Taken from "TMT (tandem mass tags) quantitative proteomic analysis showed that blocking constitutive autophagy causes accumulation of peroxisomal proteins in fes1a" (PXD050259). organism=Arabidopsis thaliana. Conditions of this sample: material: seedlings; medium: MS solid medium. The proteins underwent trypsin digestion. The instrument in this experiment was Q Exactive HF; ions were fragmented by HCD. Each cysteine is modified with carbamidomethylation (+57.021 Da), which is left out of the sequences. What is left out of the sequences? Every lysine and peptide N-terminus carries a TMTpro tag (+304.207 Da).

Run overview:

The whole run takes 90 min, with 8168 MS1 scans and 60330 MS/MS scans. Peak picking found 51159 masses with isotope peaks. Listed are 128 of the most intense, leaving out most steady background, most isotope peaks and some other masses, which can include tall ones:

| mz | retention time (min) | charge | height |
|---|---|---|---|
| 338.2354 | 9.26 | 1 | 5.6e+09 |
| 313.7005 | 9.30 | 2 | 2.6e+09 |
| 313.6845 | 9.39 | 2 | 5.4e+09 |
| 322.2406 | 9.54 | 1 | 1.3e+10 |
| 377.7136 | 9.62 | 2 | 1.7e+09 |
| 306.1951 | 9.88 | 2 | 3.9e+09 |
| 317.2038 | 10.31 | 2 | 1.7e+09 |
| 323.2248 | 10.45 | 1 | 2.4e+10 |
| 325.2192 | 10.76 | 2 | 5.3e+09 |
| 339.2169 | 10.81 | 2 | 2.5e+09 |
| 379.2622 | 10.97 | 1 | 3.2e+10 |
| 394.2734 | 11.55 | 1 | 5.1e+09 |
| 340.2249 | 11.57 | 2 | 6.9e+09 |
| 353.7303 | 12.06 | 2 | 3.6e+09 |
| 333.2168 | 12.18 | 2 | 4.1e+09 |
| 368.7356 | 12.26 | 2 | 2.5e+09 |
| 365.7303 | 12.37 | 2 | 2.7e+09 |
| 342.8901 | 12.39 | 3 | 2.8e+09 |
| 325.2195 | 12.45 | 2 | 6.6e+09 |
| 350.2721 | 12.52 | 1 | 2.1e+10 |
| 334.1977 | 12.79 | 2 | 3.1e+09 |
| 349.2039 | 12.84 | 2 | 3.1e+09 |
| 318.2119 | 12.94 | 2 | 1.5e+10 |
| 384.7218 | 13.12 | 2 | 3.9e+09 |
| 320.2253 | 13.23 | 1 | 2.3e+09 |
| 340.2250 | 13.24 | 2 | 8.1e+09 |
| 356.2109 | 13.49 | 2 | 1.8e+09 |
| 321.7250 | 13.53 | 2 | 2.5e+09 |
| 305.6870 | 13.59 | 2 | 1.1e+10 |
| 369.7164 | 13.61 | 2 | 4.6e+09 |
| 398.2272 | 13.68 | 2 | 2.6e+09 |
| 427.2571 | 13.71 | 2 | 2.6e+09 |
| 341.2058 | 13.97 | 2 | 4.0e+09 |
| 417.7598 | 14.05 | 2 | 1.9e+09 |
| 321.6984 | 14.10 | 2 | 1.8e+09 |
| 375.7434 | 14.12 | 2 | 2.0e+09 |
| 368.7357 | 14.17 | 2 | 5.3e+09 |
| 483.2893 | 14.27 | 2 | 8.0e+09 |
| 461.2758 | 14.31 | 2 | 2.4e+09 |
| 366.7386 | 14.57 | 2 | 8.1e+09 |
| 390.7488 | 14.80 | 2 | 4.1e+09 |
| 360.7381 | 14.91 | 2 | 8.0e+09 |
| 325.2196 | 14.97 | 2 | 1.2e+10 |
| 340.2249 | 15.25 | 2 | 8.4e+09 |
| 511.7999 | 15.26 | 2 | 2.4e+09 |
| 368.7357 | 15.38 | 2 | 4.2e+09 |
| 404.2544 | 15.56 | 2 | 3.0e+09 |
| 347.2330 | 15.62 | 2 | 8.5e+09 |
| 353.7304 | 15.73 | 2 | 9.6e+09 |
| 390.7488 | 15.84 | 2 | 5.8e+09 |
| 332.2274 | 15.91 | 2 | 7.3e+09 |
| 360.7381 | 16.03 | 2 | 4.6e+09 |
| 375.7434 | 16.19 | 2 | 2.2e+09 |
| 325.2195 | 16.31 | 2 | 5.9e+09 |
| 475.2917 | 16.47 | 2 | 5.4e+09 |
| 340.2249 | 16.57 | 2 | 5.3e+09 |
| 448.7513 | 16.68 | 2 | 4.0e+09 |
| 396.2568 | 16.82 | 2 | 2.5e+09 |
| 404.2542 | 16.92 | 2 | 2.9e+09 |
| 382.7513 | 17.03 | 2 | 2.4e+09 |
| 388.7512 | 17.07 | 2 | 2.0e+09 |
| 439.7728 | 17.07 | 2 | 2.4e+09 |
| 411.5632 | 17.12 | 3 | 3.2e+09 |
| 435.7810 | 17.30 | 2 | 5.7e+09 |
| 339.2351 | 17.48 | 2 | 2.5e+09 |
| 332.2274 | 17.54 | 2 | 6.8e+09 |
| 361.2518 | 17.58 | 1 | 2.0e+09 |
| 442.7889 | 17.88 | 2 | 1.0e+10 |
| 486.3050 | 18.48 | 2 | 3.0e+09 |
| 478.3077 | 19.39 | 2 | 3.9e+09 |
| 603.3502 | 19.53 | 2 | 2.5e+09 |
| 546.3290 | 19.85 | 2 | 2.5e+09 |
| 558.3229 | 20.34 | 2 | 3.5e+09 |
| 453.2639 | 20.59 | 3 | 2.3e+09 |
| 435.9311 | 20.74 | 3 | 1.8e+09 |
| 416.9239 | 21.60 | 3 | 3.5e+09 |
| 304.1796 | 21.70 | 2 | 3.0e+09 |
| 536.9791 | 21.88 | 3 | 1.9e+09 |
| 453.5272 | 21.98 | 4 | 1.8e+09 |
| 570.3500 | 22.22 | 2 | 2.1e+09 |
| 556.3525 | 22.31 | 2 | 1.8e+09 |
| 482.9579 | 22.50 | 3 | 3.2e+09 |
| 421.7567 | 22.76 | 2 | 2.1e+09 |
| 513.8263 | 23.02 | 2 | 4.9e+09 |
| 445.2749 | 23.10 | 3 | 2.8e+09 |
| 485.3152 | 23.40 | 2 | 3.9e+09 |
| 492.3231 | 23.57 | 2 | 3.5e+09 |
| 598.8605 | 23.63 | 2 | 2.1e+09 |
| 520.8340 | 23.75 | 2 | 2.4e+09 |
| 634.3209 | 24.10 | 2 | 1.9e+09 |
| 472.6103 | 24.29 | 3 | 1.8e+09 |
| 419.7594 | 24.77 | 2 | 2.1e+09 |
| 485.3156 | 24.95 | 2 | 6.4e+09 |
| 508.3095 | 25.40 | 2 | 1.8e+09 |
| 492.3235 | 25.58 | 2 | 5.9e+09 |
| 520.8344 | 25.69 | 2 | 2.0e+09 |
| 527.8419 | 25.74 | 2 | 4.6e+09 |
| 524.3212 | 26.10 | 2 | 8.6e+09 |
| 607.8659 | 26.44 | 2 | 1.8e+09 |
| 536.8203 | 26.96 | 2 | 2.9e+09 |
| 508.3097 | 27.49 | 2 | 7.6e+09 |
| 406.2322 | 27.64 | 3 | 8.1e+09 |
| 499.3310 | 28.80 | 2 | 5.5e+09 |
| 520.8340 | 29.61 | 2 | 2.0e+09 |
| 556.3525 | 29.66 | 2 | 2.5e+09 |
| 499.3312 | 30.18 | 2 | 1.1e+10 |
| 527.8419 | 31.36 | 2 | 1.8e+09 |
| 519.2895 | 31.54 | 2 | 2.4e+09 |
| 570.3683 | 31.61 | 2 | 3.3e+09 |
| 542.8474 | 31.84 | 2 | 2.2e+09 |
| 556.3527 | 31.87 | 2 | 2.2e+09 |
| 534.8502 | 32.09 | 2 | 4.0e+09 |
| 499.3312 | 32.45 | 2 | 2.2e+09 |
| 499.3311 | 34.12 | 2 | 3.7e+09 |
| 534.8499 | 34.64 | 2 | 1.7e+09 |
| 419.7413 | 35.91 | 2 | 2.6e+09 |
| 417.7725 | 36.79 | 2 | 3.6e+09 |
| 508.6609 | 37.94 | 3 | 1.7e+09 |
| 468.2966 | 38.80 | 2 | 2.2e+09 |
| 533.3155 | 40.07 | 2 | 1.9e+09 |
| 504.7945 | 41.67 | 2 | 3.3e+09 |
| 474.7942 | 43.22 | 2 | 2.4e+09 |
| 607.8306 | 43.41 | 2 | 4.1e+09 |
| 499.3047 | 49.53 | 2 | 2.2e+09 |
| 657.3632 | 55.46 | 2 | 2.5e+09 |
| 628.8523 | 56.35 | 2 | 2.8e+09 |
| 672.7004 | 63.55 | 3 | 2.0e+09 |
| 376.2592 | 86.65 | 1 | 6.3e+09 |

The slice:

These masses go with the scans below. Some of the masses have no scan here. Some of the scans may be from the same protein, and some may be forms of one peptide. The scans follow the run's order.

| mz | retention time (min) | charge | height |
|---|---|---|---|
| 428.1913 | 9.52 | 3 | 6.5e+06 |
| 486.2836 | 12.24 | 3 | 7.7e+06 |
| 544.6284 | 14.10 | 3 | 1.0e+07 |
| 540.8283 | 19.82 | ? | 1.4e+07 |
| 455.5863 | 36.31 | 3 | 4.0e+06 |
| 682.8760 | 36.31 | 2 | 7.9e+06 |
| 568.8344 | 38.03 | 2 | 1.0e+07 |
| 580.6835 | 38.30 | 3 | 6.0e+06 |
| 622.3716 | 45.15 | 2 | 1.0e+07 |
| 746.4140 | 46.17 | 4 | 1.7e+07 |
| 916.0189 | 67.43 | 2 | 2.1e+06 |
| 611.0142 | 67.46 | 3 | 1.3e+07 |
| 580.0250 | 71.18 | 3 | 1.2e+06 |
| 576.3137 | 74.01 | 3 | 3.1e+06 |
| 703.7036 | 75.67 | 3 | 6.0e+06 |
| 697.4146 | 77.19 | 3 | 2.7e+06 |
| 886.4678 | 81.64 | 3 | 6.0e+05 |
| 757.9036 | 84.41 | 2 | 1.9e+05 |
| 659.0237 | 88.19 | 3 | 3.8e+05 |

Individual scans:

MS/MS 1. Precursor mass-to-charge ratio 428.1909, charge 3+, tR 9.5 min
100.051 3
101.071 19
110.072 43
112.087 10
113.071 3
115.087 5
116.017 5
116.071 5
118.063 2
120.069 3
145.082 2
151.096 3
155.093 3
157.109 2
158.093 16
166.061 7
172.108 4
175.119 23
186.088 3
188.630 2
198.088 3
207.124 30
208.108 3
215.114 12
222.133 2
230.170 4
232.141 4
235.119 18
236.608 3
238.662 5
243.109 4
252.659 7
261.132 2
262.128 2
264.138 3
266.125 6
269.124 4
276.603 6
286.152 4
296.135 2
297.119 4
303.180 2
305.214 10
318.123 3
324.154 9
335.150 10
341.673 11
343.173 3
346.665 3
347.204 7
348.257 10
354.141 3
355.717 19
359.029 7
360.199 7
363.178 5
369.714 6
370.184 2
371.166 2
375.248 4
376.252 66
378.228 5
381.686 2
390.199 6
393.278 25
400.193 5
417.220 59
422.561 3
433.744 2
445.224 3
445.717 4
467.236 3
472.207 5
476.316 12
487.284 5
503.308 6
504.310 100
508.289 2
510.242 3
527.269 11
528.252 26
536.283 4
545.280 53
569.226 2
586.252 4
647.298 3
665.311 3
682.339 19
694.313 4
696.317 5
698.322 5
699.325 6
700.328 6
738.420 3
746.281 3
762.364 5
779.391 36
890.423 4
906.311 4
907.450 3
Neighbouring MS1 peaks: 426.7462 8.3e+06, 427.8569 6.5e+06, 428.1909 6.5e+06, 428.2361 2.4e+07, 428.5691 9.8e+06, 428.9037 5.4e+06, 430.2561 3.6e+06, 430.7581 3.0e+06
Rank 1: ACCNHCR with an M+1 precursor (confidence 0.99)
Source protein: F18B13.11 protein (F19K16.1, Q9S7T4)
Peak assignments: 110.07 (imm. H), 112.09 (imm. R-NH3), 157.11 (y1-H2O), 158.09 (y1-NH3), 175.12 (y1), 236.61 (y3^2+), 305.21 (intact tag), 318.12 (y2-NH3), 335.15 (y2), 348.26 (a1), 376.25 (b1), 472.21 (y3), 508.29 (a2), 536.28 (b2), 569.23 (y4-NH3), 586.25 (y4), 696.32 (b3), 746.28 (y5), 906.31 (y6)

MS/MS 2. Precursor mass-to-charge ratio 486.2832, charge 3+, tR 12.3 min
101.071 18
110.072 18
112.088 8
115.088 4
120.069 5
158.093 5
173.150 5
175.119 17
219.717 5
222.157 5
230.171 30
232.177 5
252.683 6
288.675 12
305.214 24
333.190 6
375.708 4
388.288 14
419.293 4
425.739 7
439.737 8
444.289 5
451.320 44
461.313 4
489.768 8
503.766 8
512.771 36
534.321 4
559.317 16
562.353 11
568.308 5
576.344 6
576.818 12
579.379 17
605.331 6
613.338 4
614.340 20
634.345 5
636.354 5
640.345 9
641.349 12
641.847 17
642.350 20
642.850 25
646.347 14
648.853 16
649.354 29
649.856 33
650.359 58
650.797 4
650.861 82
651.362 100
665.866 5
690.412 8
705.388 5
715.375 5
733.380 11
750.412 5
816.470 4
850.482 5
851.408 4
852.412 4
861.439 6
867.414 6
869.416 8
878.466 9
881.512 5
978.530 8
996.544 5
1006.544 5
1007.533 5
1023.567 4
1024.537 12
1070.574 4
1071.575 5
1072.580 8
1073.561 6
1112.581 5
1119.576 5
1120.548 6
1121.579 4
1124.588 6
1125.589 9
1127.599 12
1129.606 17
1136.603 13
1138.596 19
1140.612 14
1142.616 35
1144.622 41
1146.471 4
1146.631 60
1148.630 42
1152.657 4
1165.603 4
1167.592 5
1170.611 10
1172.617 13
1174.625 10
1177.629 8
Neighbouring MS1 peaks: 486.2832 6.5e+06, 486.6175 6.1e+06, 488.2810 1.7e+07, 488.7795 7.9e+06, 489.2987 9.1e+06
Rank 1: RDSSQQK (confidence 0.98)
Source protein: DNA replication licensing factor MCM6 (MCM6, F4KAB8)
Peak assignments: 101.07 (imm. Q), 112.09 (imm. R-NH3), 288.68 (b2^2+), 305.21 (intact tag), 375.71 (b4^2+), 439.74 (b5^2+), 451.32 (y1), 461.31 (b1), 489.77 (y6-H2O^2+), 503.77 (b6^2+), 559.32 (b2-NH3), 562.35 (y2-NH3), 576.34 (b2), 579.38 (y2), 646.35 (b3-NH3), 690.41 (y3-NH3), 733.38 (b4-NH3), 750.41 (b4), 861.44 (b5-NH3), 878.47 (b5)

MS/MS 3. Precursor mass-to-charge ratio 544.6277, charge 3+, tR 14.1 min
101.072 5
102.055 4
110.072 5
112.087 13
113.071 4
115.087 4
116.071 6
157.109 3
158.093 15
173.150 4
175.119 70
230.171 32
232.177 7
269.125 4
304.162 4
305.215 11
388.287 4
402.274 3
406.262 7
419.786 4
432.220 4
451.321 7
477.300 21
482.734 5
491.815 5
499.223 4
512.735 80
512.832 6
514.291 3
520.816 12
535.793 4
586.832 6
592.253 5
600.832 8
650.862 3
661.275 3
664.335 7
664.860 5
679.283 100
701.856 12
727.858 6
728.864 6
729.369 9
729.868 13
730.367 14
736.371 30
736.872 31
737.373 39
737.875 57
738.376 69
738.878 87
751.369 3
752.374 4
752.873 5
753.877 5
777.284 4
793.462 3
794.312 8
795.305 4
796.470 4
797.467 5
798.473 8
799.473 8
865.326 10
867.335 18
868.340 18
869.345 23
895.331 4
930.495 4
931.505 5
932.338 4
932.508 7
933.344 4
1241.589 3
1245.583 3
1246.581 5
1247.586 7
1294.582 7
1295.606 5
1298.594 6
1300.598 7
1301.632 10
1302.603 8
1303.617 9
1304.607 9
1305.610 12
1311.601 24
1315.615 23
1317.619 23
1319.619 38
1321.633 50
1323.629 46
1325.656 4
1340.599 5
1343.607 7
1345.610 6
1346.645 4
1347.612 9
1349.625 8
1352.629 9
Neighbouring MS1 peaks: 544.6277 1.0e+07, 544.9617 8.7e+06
Rank 1: TKDSCQER (confidence 0.99)
Source protein: F18B13.11 protein (F19K16.1, Q9S7T4)
Peak assignments: 101.07 (imm. Q), 102.06 (imm. E), 112.09 (imm. R-NH3), 157.11 (y1-H2O), 158.09 (y1-NH3), 175.12 (y1), 304.16 (y2), 305.22 (intact tag), 406.26 (b1), 419.79 (b2^2+), 432.22 (y3), 477.30 (b3^2+), 520.82 (b4^2+), 592.25 (y4), 600.83 (b5^2+), 661.28 (y5-H2O), 664.86 (b6^2+), 679.28 (y5), 777.28 (y6-NH3), 794.31 (y6)

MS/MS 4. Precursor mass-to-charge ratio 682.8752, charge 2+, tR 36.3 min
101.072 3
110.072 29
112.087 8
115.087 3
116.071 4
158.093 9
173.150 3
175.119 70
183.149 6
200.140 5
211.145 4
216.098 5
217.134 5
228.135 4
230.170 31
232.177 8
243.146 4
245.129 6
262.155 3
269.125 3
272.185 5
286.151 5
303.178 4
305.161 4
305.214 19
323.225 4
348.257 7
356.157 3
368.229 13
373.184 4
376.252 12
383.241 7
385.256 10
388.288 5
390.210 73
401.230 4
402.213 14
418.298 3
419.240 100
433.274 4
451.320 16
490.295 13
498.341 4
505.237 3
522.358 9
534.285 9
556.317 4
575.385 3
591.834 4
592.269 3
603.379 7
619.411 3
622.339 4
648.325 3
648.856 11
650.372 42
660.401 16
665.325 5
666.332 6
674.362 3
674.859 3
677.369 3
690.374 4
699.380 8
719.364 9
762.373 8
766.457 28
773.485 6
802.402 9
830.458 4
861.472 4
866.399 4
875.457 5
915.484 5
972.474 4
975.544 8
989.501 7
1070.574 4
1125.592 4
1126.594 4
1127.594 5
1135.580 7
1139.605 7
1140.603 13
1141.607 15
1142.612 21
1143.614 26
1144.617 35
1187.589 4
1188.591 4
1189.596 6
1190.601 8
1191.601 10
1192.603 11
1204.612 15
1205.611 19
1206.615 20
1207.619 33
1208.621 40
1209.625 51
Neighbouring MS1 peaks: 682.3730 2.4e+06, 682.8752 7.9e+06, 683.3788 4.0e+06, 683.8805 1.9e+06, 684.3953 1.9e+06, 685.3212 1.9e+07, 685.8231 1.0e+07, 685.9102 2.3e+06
Rank 1: ANLGLSDSQR (confidence 0.99)
Source protein: hypothetical protein (AT9943_LOCUS21802, A0A7G2FJ54)
Peak assignments: 101.07 (imm. Q), 112.09 (imm. R-NH3), 158.09 (y1-NH3), 175.12 (y1), 286.15 (y2-NH3), 303.18 (y2), 305.21 (intact tag), 348.26 (a1), 373.18 (y3-NH3), 376.25 (b1), 390.21 (y3), 490.30 (b2), 505.24 (y4), 575.39 (a3), 592.27 (y5), 603.38 (b3), 660.40 (b4), 674.36 (prec-NH3^2+), 674.86 (prec-NH3^2+ 13C), 762.37 (y7), 773.49 (b5), 875.46 (y8), 972.47 (y9-NH3), 975.54 (b7), 989.50 (y9)

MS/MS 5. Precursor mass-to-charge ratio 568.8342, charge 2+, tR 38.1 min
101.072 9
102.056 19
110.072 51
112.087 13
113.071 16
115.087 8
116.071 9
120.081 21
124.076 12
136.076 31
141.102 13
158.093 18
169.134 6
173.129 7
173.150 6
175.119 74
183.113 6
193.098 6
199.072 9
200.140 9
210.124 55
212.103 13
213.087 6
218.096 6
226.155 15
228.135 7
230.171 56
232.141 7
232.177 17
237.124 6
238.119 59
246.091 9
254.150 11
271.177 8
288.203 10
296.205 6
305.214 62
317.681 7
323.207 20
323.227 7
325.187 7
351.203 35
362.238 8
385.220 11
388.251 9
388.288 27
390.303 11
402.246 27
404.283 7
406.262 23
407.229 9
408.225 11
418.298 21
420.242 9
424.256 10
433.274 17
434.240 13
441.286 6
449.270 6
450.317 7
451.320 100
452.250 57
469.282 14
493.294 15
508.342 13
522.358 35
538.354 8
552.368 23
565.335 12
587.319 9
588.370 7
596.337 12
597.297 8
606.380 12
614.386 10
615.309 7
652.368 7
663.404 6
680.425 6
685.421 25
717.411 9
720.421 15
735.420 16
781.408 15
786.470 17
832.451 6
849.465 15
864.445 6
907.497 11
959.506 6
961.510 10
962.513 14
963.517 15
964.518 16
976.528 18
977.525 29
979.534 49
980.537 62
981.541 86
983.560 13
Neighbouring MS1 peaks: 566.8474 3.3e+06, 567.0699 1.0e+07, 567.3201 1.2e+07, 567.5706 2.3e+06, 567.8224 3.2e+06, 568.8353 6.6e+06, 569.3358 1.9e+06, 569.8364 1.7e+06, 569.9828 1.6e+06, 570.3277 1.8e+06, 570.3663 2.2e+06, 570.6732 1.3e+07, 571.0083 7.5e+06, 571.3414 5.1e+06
Rank 1: TSIENLR (confidence 0.90)
Source protein: F18B13.11 protein (F19K16.1, Q9S7T4)
Peak assignments: 102.06 (imm. E), 112.09 (imm. R-NH3), 158.09 (y1-NH3), 175.12 (y1), 271.18 (y2-NH3), 288.20 (y2), 305.21 (intact tag), 385.22 (y3-NH3), 402.25 (y3), 406.26 (b1), 493.29 (b2), 588.37 (b3-H2O), 606.38 (b3), 717.41 (b4-H2O), 735.42 (b4), 849.47 (b5)

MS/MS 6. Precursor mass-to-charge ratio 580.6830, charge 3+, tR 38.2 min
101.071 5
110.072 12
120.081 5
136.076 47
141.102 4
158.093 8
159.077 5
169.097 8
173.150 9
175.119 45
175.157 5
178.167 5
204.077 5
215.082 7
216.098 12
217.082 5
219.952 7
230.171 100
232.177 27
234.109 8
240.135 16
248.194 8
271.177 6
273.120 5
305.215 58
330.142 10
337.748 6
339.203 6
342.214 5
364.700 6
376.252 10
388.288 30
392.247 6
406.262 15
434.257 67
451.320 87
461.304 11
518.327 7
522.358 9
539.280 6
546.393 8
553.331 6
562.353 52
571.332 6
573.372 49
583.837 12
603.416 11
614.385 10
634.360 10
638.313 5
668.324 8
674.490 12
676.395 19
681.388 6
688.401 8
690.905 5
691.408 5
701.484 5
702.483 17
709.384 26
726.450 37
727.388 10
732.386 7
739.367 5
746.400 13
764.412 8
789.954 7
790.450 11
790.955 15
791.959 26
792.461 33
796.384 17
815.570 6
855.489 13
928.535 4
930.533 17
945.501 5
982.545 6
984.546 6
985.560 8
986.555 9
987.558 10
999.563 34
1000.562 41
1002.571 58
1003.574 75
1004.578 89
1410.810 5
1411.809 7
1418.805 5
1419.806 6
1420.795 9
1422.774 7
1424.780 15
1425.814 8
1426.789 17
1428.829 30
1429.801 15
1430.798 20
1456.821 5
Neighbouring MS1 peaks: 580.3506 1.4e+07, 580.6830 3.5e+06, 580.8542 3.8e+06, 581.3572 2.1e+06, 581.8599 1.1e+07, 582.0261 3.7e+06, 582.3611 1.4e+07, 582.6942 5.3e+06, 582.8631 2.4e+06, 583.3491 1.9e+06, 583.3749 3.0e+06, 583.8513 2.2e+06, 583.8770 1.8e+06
Rank 1: GKQEDTLALR with an M+1 precursor (confidence 0.90)
Source protein: NERD domain-containing protein (C24_LOCUS5391, A0A5S9WS47)
Peak assignments: 101.07 (imm. Q), 158.09 (y1-NH3), 175.12 (y1), 271.18 (y2-NH3), 305.22 (intact tag), 342.21 (y3-NH3), 573.37 (y5), 583.84 (b5^2+), 634.36 (b6^2+), 688.40 (y6), 690.91 (b7^2+), 691.41 (b7^2+ 13C), 945.50 (y8)

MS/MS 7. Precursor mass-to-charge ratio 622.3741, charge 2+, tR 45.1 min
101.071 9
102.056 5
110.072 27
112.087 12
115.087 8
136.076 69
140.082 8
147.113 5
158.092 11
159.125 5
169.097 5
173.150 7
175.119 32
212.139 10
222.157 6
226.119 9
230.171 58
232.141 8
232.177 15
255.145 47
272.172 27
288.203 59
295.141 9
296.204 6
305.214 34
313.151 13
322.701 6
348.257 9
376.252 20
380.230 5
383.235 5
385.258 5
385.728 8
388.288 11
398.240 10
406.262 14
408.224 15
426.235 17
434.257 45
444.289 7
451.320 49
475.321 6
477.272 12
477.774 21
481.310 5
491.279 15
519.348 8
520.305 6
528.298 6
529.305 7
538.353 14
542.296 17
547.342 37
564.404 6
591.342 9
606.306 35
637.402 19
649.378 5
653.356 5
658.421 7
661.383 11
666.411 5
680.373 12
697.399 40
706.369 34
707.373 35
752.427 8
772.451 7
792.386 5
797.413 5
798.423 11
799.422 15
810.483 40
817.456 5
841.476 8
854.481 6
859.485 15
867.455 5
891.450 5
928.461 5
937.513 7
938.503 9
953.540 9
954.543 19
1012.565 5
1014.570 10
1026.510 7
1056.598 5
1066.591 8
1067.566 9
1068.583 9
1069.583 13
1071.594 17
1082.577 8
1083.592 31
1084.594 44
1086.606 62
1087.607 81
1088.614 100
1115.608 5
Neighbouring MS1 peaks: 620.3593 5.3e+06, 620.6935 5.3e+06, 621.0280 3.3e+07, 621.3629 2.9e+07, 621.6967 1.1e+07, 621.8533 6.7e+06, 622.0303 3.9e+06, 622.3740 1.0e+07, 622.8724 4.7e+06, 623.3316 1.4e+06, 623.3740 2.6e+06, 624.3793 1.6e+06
Rank 1: EIPAGSLPR (confidence 0.90)
Source protein: DNA replication licensing factor MCM6 (MCM6, F4KAB8)
Peak assignments: 102.06 (imm. E), 112.09 (imm. R-NH3), 158.09 (y1-NH3), 175.12 (y1), 226.12 (internal PAG), 255.15 (y2-NH3), 272.17 (y2), 305.21 (intact tag), 313.15 (internal PAGS), 385.26 (y3), 406.26 (a1), 426.24 (internal PAGSL), 434.26 (b1), 519.35 (a2), 529.31 (y5), 547.34 (b2), 680.37 (y7-NH3), 697.40 (y7), 772.45 (b5), 810.48 (y8), 841.48 (b6-H2O), 859.49 (b6)

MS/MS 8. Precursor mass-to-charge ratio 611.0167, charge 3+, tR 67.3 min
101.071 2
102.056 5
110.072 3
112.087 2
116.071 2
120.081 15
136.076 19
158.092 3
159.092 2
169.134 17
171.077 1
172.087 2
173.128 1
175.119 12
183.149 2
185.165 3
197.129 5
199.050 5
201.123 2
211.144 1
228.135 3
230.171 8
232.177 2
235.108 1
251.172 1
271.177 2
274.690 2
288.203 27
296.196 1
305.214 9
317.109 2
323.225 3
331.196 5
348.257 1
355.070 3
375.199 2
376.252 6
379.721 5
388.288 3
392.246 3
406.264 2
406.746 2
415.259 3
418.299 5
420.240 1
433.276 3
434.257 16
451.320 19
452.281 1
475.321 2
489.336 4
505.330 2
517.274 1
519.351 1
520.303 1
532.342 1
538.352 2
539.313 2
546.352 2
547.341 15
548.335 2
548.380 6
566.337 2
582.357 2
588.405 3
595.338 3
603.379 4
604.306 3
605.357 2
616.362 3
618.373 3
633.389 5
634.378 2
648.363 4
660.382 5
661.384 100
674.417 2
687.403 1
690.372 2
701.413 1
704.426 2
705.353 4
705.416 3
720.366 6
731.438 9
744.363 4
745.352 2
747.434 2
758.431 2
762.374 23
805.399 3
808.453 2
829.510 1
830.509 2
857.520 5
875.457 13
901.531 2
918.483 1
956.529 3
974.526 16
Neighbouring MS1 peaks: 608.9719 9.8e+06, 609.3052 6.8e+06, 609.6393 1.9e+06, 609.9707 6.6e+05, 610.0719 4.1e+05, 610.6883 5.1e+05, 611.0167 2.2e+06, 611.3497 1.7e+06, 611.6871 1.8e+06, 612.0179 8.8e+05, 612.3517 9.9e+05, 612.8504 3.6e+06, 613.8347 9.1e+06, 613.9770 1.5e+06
Rank 1: ELNPVVLGTSNDLR (confidence 0.99)
Source protein: Protease Do-like 5, chloroplastic (DEGP5, Q9SEL7)
Peak assignments: 102.06 (imm. E), 112.09 (imm. R-NH3), 158.09 (y1-NH3), 169.13 (internal PV-CO), 175.12 (y1), 197.13 (internal PV), 228.14 (internal LN), 271.18 (y2-NH3), 288.20 (y2), 296.20 (internal PVV), 305.21 (intact tag), 317.11 (internal SND), 406.26 (a1), 434.26 (b1), 517.27 (y4), 519.35 (a2), 547.34 (b2), 604.31 (y5), 633.39 (a3), 661.38 (b3), 705.35 (y6), 744.36 (y7-H2O), 745.35 (y7-NH3), 758.43 (b4), 762.37 (y7), 875.46 (y8), 974.53 (y9)

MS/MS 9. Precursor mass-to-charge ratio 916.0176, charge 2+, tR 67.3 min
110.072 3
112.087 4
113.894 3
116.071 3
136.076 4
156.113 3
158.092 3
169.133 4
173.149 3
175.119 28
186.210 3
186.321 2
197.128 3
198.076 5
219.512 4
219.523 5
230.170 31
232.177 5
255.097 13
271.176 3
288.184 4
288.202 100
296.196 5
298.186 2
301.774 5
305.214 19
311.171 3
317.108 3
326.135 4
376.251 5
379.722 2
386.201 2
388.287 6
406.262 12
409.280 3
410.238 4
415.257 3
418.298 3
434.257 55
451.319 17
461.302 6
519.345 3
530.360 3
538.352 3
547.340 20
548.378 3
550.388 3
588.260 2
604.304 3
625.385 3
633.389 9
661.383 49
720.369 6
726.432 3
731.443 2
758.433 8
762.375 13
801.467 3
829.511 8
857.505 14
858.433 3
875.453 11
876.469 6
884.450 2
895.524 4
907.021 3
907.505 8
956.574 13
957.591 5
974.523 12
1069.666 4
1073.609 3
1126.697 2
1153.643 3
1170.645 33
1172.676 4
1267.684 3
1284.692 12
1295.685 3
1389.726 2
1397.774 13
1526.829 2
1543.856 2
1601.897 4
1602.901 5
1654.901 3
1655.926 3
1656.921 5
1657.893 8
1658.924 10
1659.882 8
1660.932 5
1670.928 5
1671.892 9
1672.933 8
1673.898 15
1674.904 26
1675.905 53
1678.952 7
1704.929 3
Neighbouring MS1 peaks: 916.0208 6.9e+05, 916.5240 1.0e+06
Same neutral mass as scan 8, in a different charge state and at about the same time. The peaks in common include that scan's b3, b4, y1, y2, y5, y7, y8 and y9.
Rank 1: ELNPVVLGTSNDLR (confidence 0.99)
Source protein: Protease Do-like 5, chloroplastic (DEGP5, Q9SEL7)
Peak assignments: 112.09 (imm. R-NH3), 158.09 (y1-NH3), 169.13 (internal PV-CO), 175.12 (y1), 197.13 (internal PV), 271.18 (y2-NH3), 288.20 (y2), 296.20 (internal PVV), 305.21 (intact tag), 311.17 (internal NPV), 317.11 (internal SND), 386.20 (y3-NH3), 406.26 (a1), 409.28 (internal PVVL), 410.24 (internal NPVV), 434.26 (b1), 519.35 (a2), 547.34 (b2), 604.30 (y5), 633.39 (a3), 661.38 (b3), 758.43 (b4), 762.38 (y7), 829.51 (a5), 857.51 (b5), 858.43 (y8-NH3), 875.45 (y8), 907.51 (prec-NH3^2+), 956.57 (b6), 974.52 (y9), 1069.67 (b7), 1170.65 (y11), 1284.69 (y12), 1397.77 (y13), 1656.92 (b13)

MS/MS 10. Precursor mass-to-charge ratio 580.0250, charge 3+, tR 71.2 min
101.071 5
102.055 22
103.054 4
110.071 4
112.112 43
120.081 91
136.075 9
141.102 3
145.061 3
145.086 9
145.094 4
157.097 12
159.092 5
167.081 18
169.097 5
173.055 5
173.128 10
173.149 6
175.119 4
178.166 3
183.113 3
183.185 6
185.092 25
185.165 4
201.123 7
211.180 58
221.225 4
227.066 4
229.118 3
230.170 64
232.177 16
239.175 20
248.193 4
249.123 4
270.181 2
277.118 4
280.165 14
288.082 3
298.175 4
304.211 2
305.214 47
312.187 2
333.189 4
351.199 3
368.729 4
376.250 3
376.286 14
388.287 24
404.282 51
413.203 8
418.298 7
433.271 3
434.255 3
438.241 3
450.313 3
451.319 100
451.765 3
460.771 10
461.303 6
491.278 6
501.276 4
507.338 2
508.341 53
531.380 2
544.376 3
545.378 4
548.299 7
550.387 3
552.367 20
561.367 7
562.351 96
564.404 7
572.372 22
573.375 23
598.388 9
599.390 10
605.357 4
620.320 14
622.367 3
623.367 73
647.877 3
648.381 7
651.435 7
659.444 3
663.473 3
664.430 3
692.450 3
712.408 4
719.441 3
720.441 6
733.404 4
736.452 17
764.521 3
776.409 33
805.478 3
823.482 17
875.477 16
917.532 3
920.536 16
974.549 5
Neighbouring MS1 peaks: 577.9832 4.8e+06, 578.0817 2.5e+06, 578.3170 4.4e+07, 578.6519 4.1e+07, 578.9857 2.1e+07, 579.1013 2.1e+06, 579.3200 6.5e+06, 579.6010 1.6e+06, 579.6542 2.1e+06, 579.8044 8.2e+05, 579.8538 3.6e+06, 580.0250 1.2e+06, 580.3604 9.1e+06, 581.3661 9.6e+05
Rank 1: QDIDVVLVTK (confidence 0.90)
Source protein: NERD domain-containing protein (C24_LOCUS5391, A0A5S9WS47)
Peak assignments: 101.07 (imm. Q), 305.21 (intact tag), 433.27 (b1), 451.32 (y1), 548.30 (b2), 552.37 (y2), 651.44 (y3), 764.52 (y4), 776.41 (b4), 875.48 (b5), 974.55 (b6)

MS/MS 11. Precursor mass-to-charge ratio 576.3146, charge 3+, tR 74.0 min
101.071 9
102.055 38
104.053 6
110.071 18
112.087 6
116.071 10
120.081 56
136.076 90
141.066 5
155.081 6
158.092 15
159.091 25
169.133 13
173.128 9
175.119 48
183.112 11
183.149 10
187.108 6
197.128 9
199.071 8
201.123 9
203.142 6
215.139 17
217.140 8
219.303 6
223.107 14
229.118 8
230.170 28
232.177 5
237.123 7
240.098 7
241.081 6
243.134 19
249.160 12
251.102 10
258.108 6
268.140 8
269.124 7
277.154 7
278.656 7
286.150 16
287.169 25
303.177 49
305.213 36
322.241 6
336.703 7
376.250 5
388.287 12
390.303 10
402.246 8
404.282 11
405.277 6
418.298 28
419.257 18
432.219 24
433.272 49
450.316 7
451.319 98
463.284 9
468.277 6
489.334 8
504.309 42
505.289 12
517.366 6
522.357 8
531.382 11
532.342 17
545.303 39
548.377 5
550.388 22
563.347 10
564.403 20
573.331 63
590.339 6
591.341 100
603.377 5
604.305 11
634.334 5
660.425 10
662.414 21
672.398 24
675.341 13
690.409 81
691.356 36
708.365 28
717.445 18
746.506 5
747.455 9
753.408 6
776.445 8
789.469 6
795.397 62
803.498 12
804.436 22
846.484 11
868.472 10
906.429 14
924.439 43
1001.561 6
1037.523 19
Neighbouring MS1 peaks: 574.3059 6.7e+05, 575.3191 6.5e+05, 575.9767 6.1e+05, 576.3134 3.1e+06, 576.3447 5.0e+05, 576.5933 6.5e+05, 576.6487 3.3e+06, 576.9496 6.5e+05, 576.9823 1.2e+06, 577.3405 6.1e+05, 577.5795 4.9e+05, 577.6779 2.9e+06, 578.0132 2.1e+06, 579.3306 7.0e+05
Rank 1: QASVLESYLEQR (confidence 0.99)
Source protein: NERD domain-containing protein (C24_LOCUS5391, A0A5S9WS47)
Peak assignments: 101.07 (imm. Q), 102.06 (imm. E), 112.09 (imm. R-NH3), 136.08 (imm. Y), 158.09 (y1-NH3), 175.12 (y1), 187.11 (internal SV), 215.14 (internal LE-CO), 223.11 (internal SY-CO), 240.10 (internal EQ-H2O), 243.13 (internal LE), 249.16 (internal YL-CO), 251.10 (internal SY), 258.11 (internal EQ), 277.15 (internal YL), 286.15 (y2-NH3), 303.18 (y2), 305.21 (intact tag), 405.28 (a1), 432.22 (y3), 433.27 (b1), 504.31 (b2), 545.30 (y4), 563.35 (a3), 573.33 (b3-H2O), 591.34 (b3), 662.41 (a4), 672.40 (b4-H2O), 690.41 (b4), 708.37 (y5), 795.40 (y6), 803.50 (b5), 906.43 (y7-H2O), 924.44 (y7), 1001.56 (b7-H2O), 1037.52 (y8)

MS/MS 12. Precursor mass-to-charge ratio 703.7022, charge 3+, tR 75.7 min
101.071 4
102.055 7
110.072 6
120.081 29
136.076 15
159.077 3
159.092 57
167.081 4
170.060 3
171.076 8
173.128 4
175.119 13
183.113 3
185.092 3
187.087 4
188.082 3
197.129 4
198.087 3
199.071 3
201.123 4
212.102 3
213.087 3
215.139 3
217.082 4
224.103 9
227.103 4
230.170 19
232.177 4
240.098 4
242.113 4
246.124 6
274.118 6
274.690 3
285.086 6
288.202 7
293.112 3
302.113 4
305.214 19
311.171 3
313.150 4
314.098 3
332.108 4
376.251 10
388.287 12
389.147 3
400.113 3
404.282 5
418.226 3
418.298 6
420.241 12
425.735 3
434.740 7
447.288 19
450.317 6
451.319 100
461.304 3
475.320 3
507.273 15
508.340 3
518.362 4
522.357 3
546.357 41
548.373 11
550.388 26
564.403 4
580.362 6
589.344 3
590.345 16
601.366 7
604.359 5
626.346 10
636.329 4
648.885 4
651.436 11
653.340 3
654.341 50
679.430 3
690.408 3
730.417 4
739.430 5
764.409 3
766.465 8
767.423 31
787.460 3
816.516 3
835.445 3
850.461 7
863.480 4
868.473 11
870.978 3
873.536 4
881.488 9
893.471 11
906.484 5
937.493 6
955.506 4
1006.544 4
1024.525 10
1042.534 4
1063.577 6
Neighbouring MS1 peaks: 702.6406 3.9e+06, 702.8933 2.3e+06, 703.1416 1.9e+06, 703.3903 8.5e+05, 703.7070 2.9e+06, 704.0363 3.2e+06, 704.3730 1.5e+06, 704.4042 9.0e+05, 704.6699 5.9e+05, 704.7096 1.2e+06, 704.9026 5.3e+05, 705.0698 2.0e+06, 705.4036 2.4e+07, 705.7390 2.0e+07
Rank 1: DSFLTSSWDDTVK (confidence 0.99)
Source protein: Peroxisome biogenesis protein 7 (PEX7, Q9XF57)
Peak assignments: 120.08 (imm. F), 159.09 (imm. W), 173.13 (internal TV-CO), 183.11 (internal TV-H2O), 197.13 (internal LT-H2O), 199.07 (internal DT-H2O), 201.12 (internal TV), 215.14 (internal LT), 217.08 (internal DT), 246.12 (internal SW-CO), 274.12 (internal SW), 302.11 (internal WD), 305.21 (intact tag), 314.10 (internal DDT-H2O), 332.11 (internal DDT), 389.15 (internal SWD), 420.24 (b1), 451.32 (y1), 507.27 (b2), 550.39 (y2), 626.35 (a3), 636.33 (b3-H2O), 651.44 (y3), 654.34 (b3), 739.43 (a4), 766.47 (y4), 767.42 (b4), 850.46 (b5-H2O), 863.48 (y5-H2O), 868.47 (b5), 881.49 (y5), 937.49 (b6-H2O), 955.51 (b6), 1024.53 (b7-H2O), 1042.53 (b7)

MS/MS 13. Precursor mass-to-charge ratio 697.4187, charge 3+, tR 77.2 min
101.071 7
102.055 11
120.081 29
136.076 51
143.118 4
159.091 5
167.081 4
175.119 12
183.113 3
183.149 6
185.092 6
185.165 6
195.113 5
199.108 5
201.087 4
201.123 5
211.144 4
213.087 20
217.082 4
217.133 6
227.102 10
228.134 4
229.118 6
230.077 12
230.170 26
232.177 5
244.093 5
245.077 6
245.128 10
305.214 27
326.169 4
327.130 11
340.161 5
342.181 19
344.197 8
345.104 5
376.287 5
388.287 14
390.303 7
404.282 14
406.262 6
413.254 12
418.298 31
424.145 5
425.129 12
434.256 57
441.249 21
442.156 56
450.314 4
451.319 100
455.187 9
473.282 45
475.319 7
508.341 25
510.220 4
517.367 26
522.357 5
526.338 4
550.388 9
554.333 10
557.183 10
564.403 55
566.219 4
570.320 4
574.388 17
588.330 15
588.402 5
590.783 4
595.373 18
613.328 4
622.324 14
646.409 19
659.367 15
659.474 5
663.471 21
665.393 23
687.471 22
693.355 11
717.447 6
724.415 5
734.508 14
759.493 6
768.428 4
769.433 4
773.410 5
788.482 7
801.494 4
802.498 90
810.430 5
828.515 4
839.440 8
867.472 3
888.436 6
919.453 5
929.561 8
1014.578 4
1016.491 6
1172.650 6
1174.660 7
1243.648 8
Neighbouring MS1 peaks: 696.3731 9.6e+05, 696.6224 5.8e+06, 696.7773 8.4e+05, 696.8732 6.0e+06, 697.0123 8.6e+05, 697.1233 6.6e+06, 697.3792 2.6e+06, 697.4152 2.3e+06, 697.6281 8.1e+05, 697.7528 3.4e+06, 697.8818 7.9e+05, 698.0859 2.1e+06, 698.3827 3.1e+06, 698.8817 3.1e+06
Rank 1: IVGLDPDNDLAVLK (confidence 0.99)
Source protein: Protease Do-like 5, chloroplastic (DEGP5, Q9SEL7)
Peak assignments: 305.21 (intact tag), 326.17 (internal LDP), 327.13 (internal PDN), 345.10 (internal DND), 390.30 (a1), 418.30 (b1), 442.16 (internal DPDN), 451.32 (y1), 517.37 (b2), 564.40 (y2), 574.39 (b3), 659.47 (a4), 663.47 (y3), 687.47 (b4), 734.51 (y4), 802.50 (b5), 1014.58 (b7), 1174.66 (y8-NH3), 1243.65 (b9)

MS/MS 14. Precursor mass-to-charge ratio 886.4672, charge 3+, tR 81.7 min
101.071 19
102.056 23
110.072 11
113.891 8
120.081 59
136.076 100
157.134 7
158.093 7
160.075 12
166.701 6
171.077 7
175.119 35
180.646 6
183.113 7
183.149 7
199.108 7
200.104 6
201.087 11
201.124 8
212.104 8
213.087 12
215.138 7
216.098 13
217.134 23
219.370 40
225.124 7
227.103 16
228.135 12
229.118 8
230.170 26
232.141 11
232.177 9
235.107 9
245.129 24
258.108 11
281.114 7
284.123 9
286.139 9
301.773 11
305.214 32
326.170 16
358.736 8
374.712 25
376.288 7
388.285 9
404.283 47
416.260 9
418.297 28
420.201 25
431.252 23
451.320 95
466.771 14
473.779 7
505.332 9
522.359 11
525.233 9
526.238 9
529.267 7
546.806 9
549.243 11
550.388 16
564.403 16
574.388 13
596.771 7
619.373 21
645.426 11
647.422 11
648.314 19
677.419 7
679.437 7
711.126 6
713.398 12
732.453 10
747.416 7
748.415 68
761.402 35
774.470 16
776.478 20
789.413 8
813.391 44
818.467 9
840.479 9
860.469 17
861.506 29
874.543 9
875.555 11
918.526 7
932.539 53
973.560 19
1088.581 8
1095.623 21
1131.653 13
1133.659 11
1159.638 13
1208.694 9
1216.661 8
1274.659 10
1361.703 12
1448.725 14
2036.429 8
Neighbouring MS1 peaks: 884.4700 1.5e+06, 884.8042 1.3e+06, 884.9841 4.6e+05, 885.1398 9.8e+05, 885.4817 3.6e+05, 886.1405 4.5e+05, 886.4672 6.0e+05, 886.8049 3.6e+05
Rank 1: VSQELAYLSSDADLVIVEGMGR with an M+1 precursor (confidence 0.99)
Source protein: Damage-control phosphatase At2g17340 (At2g17340, Q949P3)
Peak assignments: 101.07 (imm. Q), 102.06 (imm. E), 136.08 (imm. Y), 158.09 (y1-NH3), 175.12 (y1), 232.14 (y2), 286.14 (internal VEG), 305.21 (intact tag), 376.29 (a1), 404.28 (b1), 420.20 (y4), 549.24 (y5), 619.37 (b3), 648.31 (y6), 748.42 (b4), 761.40 (y7), 860.47 (y8), 861.51 (b5), 932.54 (b6), 973.56 (y9), 1088.58 (y10), 1208.69 (b8), 1274.66 (y12), 1448.73 (y14)

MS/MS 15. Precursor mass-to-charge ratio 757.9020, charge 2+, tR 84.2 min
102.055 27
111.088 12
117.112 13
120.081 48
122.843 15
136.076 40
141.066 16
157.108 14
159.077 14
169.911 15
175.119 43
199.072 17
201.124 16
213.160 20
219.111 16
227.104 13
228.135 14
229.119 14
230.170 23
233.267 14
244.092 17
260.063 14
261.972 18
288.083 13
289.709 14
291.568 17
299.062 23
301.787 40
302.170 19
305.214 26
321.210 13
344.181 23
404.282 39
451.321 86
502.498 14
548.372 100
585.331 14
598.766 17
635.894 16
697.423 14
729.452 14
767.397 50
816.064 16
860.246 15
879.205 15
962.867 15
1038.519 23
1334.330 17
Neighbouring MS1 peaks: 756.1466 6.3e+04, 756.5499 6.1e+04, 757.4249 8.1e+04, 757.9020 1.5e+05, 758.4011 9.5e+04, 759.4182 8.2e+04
Rank 1: unassigned

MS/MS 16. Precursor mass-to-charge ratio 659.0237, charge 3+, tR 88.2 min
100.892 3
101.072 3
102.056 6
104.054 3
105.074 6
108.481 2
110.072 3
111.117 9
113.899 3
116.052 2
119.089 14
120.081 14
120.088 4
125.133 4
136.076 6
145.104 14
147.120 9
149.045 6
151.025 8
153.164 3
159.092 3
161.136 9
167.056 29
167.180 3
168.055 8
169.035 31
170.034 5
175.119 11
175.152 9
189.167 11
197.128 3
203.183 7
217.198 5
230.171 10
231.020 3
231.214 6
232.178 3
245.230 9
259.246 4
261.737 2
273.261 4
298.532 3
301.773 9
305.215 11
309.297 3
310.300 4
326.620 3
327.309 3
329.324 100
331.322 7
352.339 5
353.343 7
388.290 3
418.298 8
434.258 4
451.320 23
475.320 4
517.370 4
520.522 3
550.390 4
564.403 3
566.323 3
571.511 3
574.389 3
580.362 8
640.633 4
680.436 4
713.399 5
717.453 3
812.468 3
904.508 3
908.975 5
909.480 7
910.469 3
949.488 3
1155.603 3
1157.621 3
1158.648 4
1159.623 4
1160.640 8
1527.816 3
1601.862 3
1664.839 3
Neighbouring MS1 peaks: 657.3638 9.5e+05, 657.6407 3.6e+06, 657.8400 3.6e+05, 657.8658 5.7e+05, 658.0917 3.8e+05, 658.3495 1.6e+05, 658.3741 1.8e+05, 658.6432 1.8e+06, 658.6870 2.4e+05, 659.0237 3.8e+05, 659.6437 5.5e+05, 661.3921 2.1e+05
Rank 1: unassigned

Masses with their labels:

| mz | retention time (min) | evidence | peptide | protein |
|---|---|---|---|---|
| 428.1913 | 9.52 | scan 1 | ACCNHCR with an M+1 precursor | F19K16.1 |
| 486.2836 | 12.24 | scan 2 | RDSSQQK | MCM6 |
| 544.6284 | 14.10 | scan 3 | TKDSCQER | F19K16.1 |
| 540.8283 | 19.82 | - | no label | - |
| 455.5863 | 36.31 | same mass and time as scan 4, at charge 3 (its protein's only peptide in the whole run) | ANLGLSDSQR | hypothetical protein (A0A7G2FJ54) (rests on one peptide) |
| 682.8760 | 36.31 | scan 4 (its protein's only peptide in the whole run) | ANLGLSDSQR | hypothetical protein (A0A7G2FJ54) (rests on one peptide) |
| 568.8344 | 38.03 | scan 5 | TSIENLR | F19K16.1 |
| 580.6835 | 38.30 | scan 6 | GKQEDTLALR with an M+1 precursor | NERD domain-containing protein (A0A5S9WS47) |
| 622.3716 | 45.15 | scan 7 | EIPAGSLPR | MCM6 |
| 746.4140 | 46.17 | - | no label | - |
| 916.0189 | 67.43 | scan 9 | ELNPVVLGTSNDLR | DEGP5 |
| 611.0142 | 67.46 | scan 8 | ELNPVVLGTSNDLR | DEGP5 |
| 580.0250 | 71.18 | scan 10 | QDIDVVLVTK | NERD domain-containing protein (A0A5S9WS47) |
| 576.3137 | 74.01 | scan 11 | QASVLESYLEQR | NERD domain-containing protein (A0A5S9WS47) |
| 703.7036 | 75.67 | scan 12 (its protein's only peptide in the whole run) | DSFLTSSWDDTVK | PEX7 (rests on one peptide) |
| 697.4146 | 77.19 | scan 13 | IVGLDPDNDLAVLK | DEGP5 |
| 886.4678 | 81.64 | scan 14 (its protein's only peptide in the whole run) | VSQELAYLSSDADLVIVEGMGR with an M+1 precursor | At2g17340 (rests on one peptide) |
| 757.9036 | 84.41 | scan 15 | no label | - |
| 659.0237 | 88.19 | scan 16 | no label | - |

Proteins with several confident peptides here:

- Scans 1, 3 and 5: 3 peptides of F18B13.11 protein (F19K16.1, Q9S7T4). These scans cover residues 63-69, 282-288 and 342-349 of its 1076 residues.
- Scans 2 and 7: 2 peptides of DNA replication licensing factor MCM6 (MCM6, F4KAB8). These scans cover residues 211-219 and 265-271 of its 831 residues.
- Scans 6, 10 and 11: 3 peptides of NERD domain-containing protein (C24_LOCUS5391, A0A5S9WS47). These scans cover residues 65-74, 120-131 and 230-239 of its 319 residues.
- Scans 8, 9 and 13: 2 peptides of Protease Do-like 5, chloroplastic (DEGP5, Q9SEL7). These scans cover residues 180-193 and 200-213 of its 323 residues.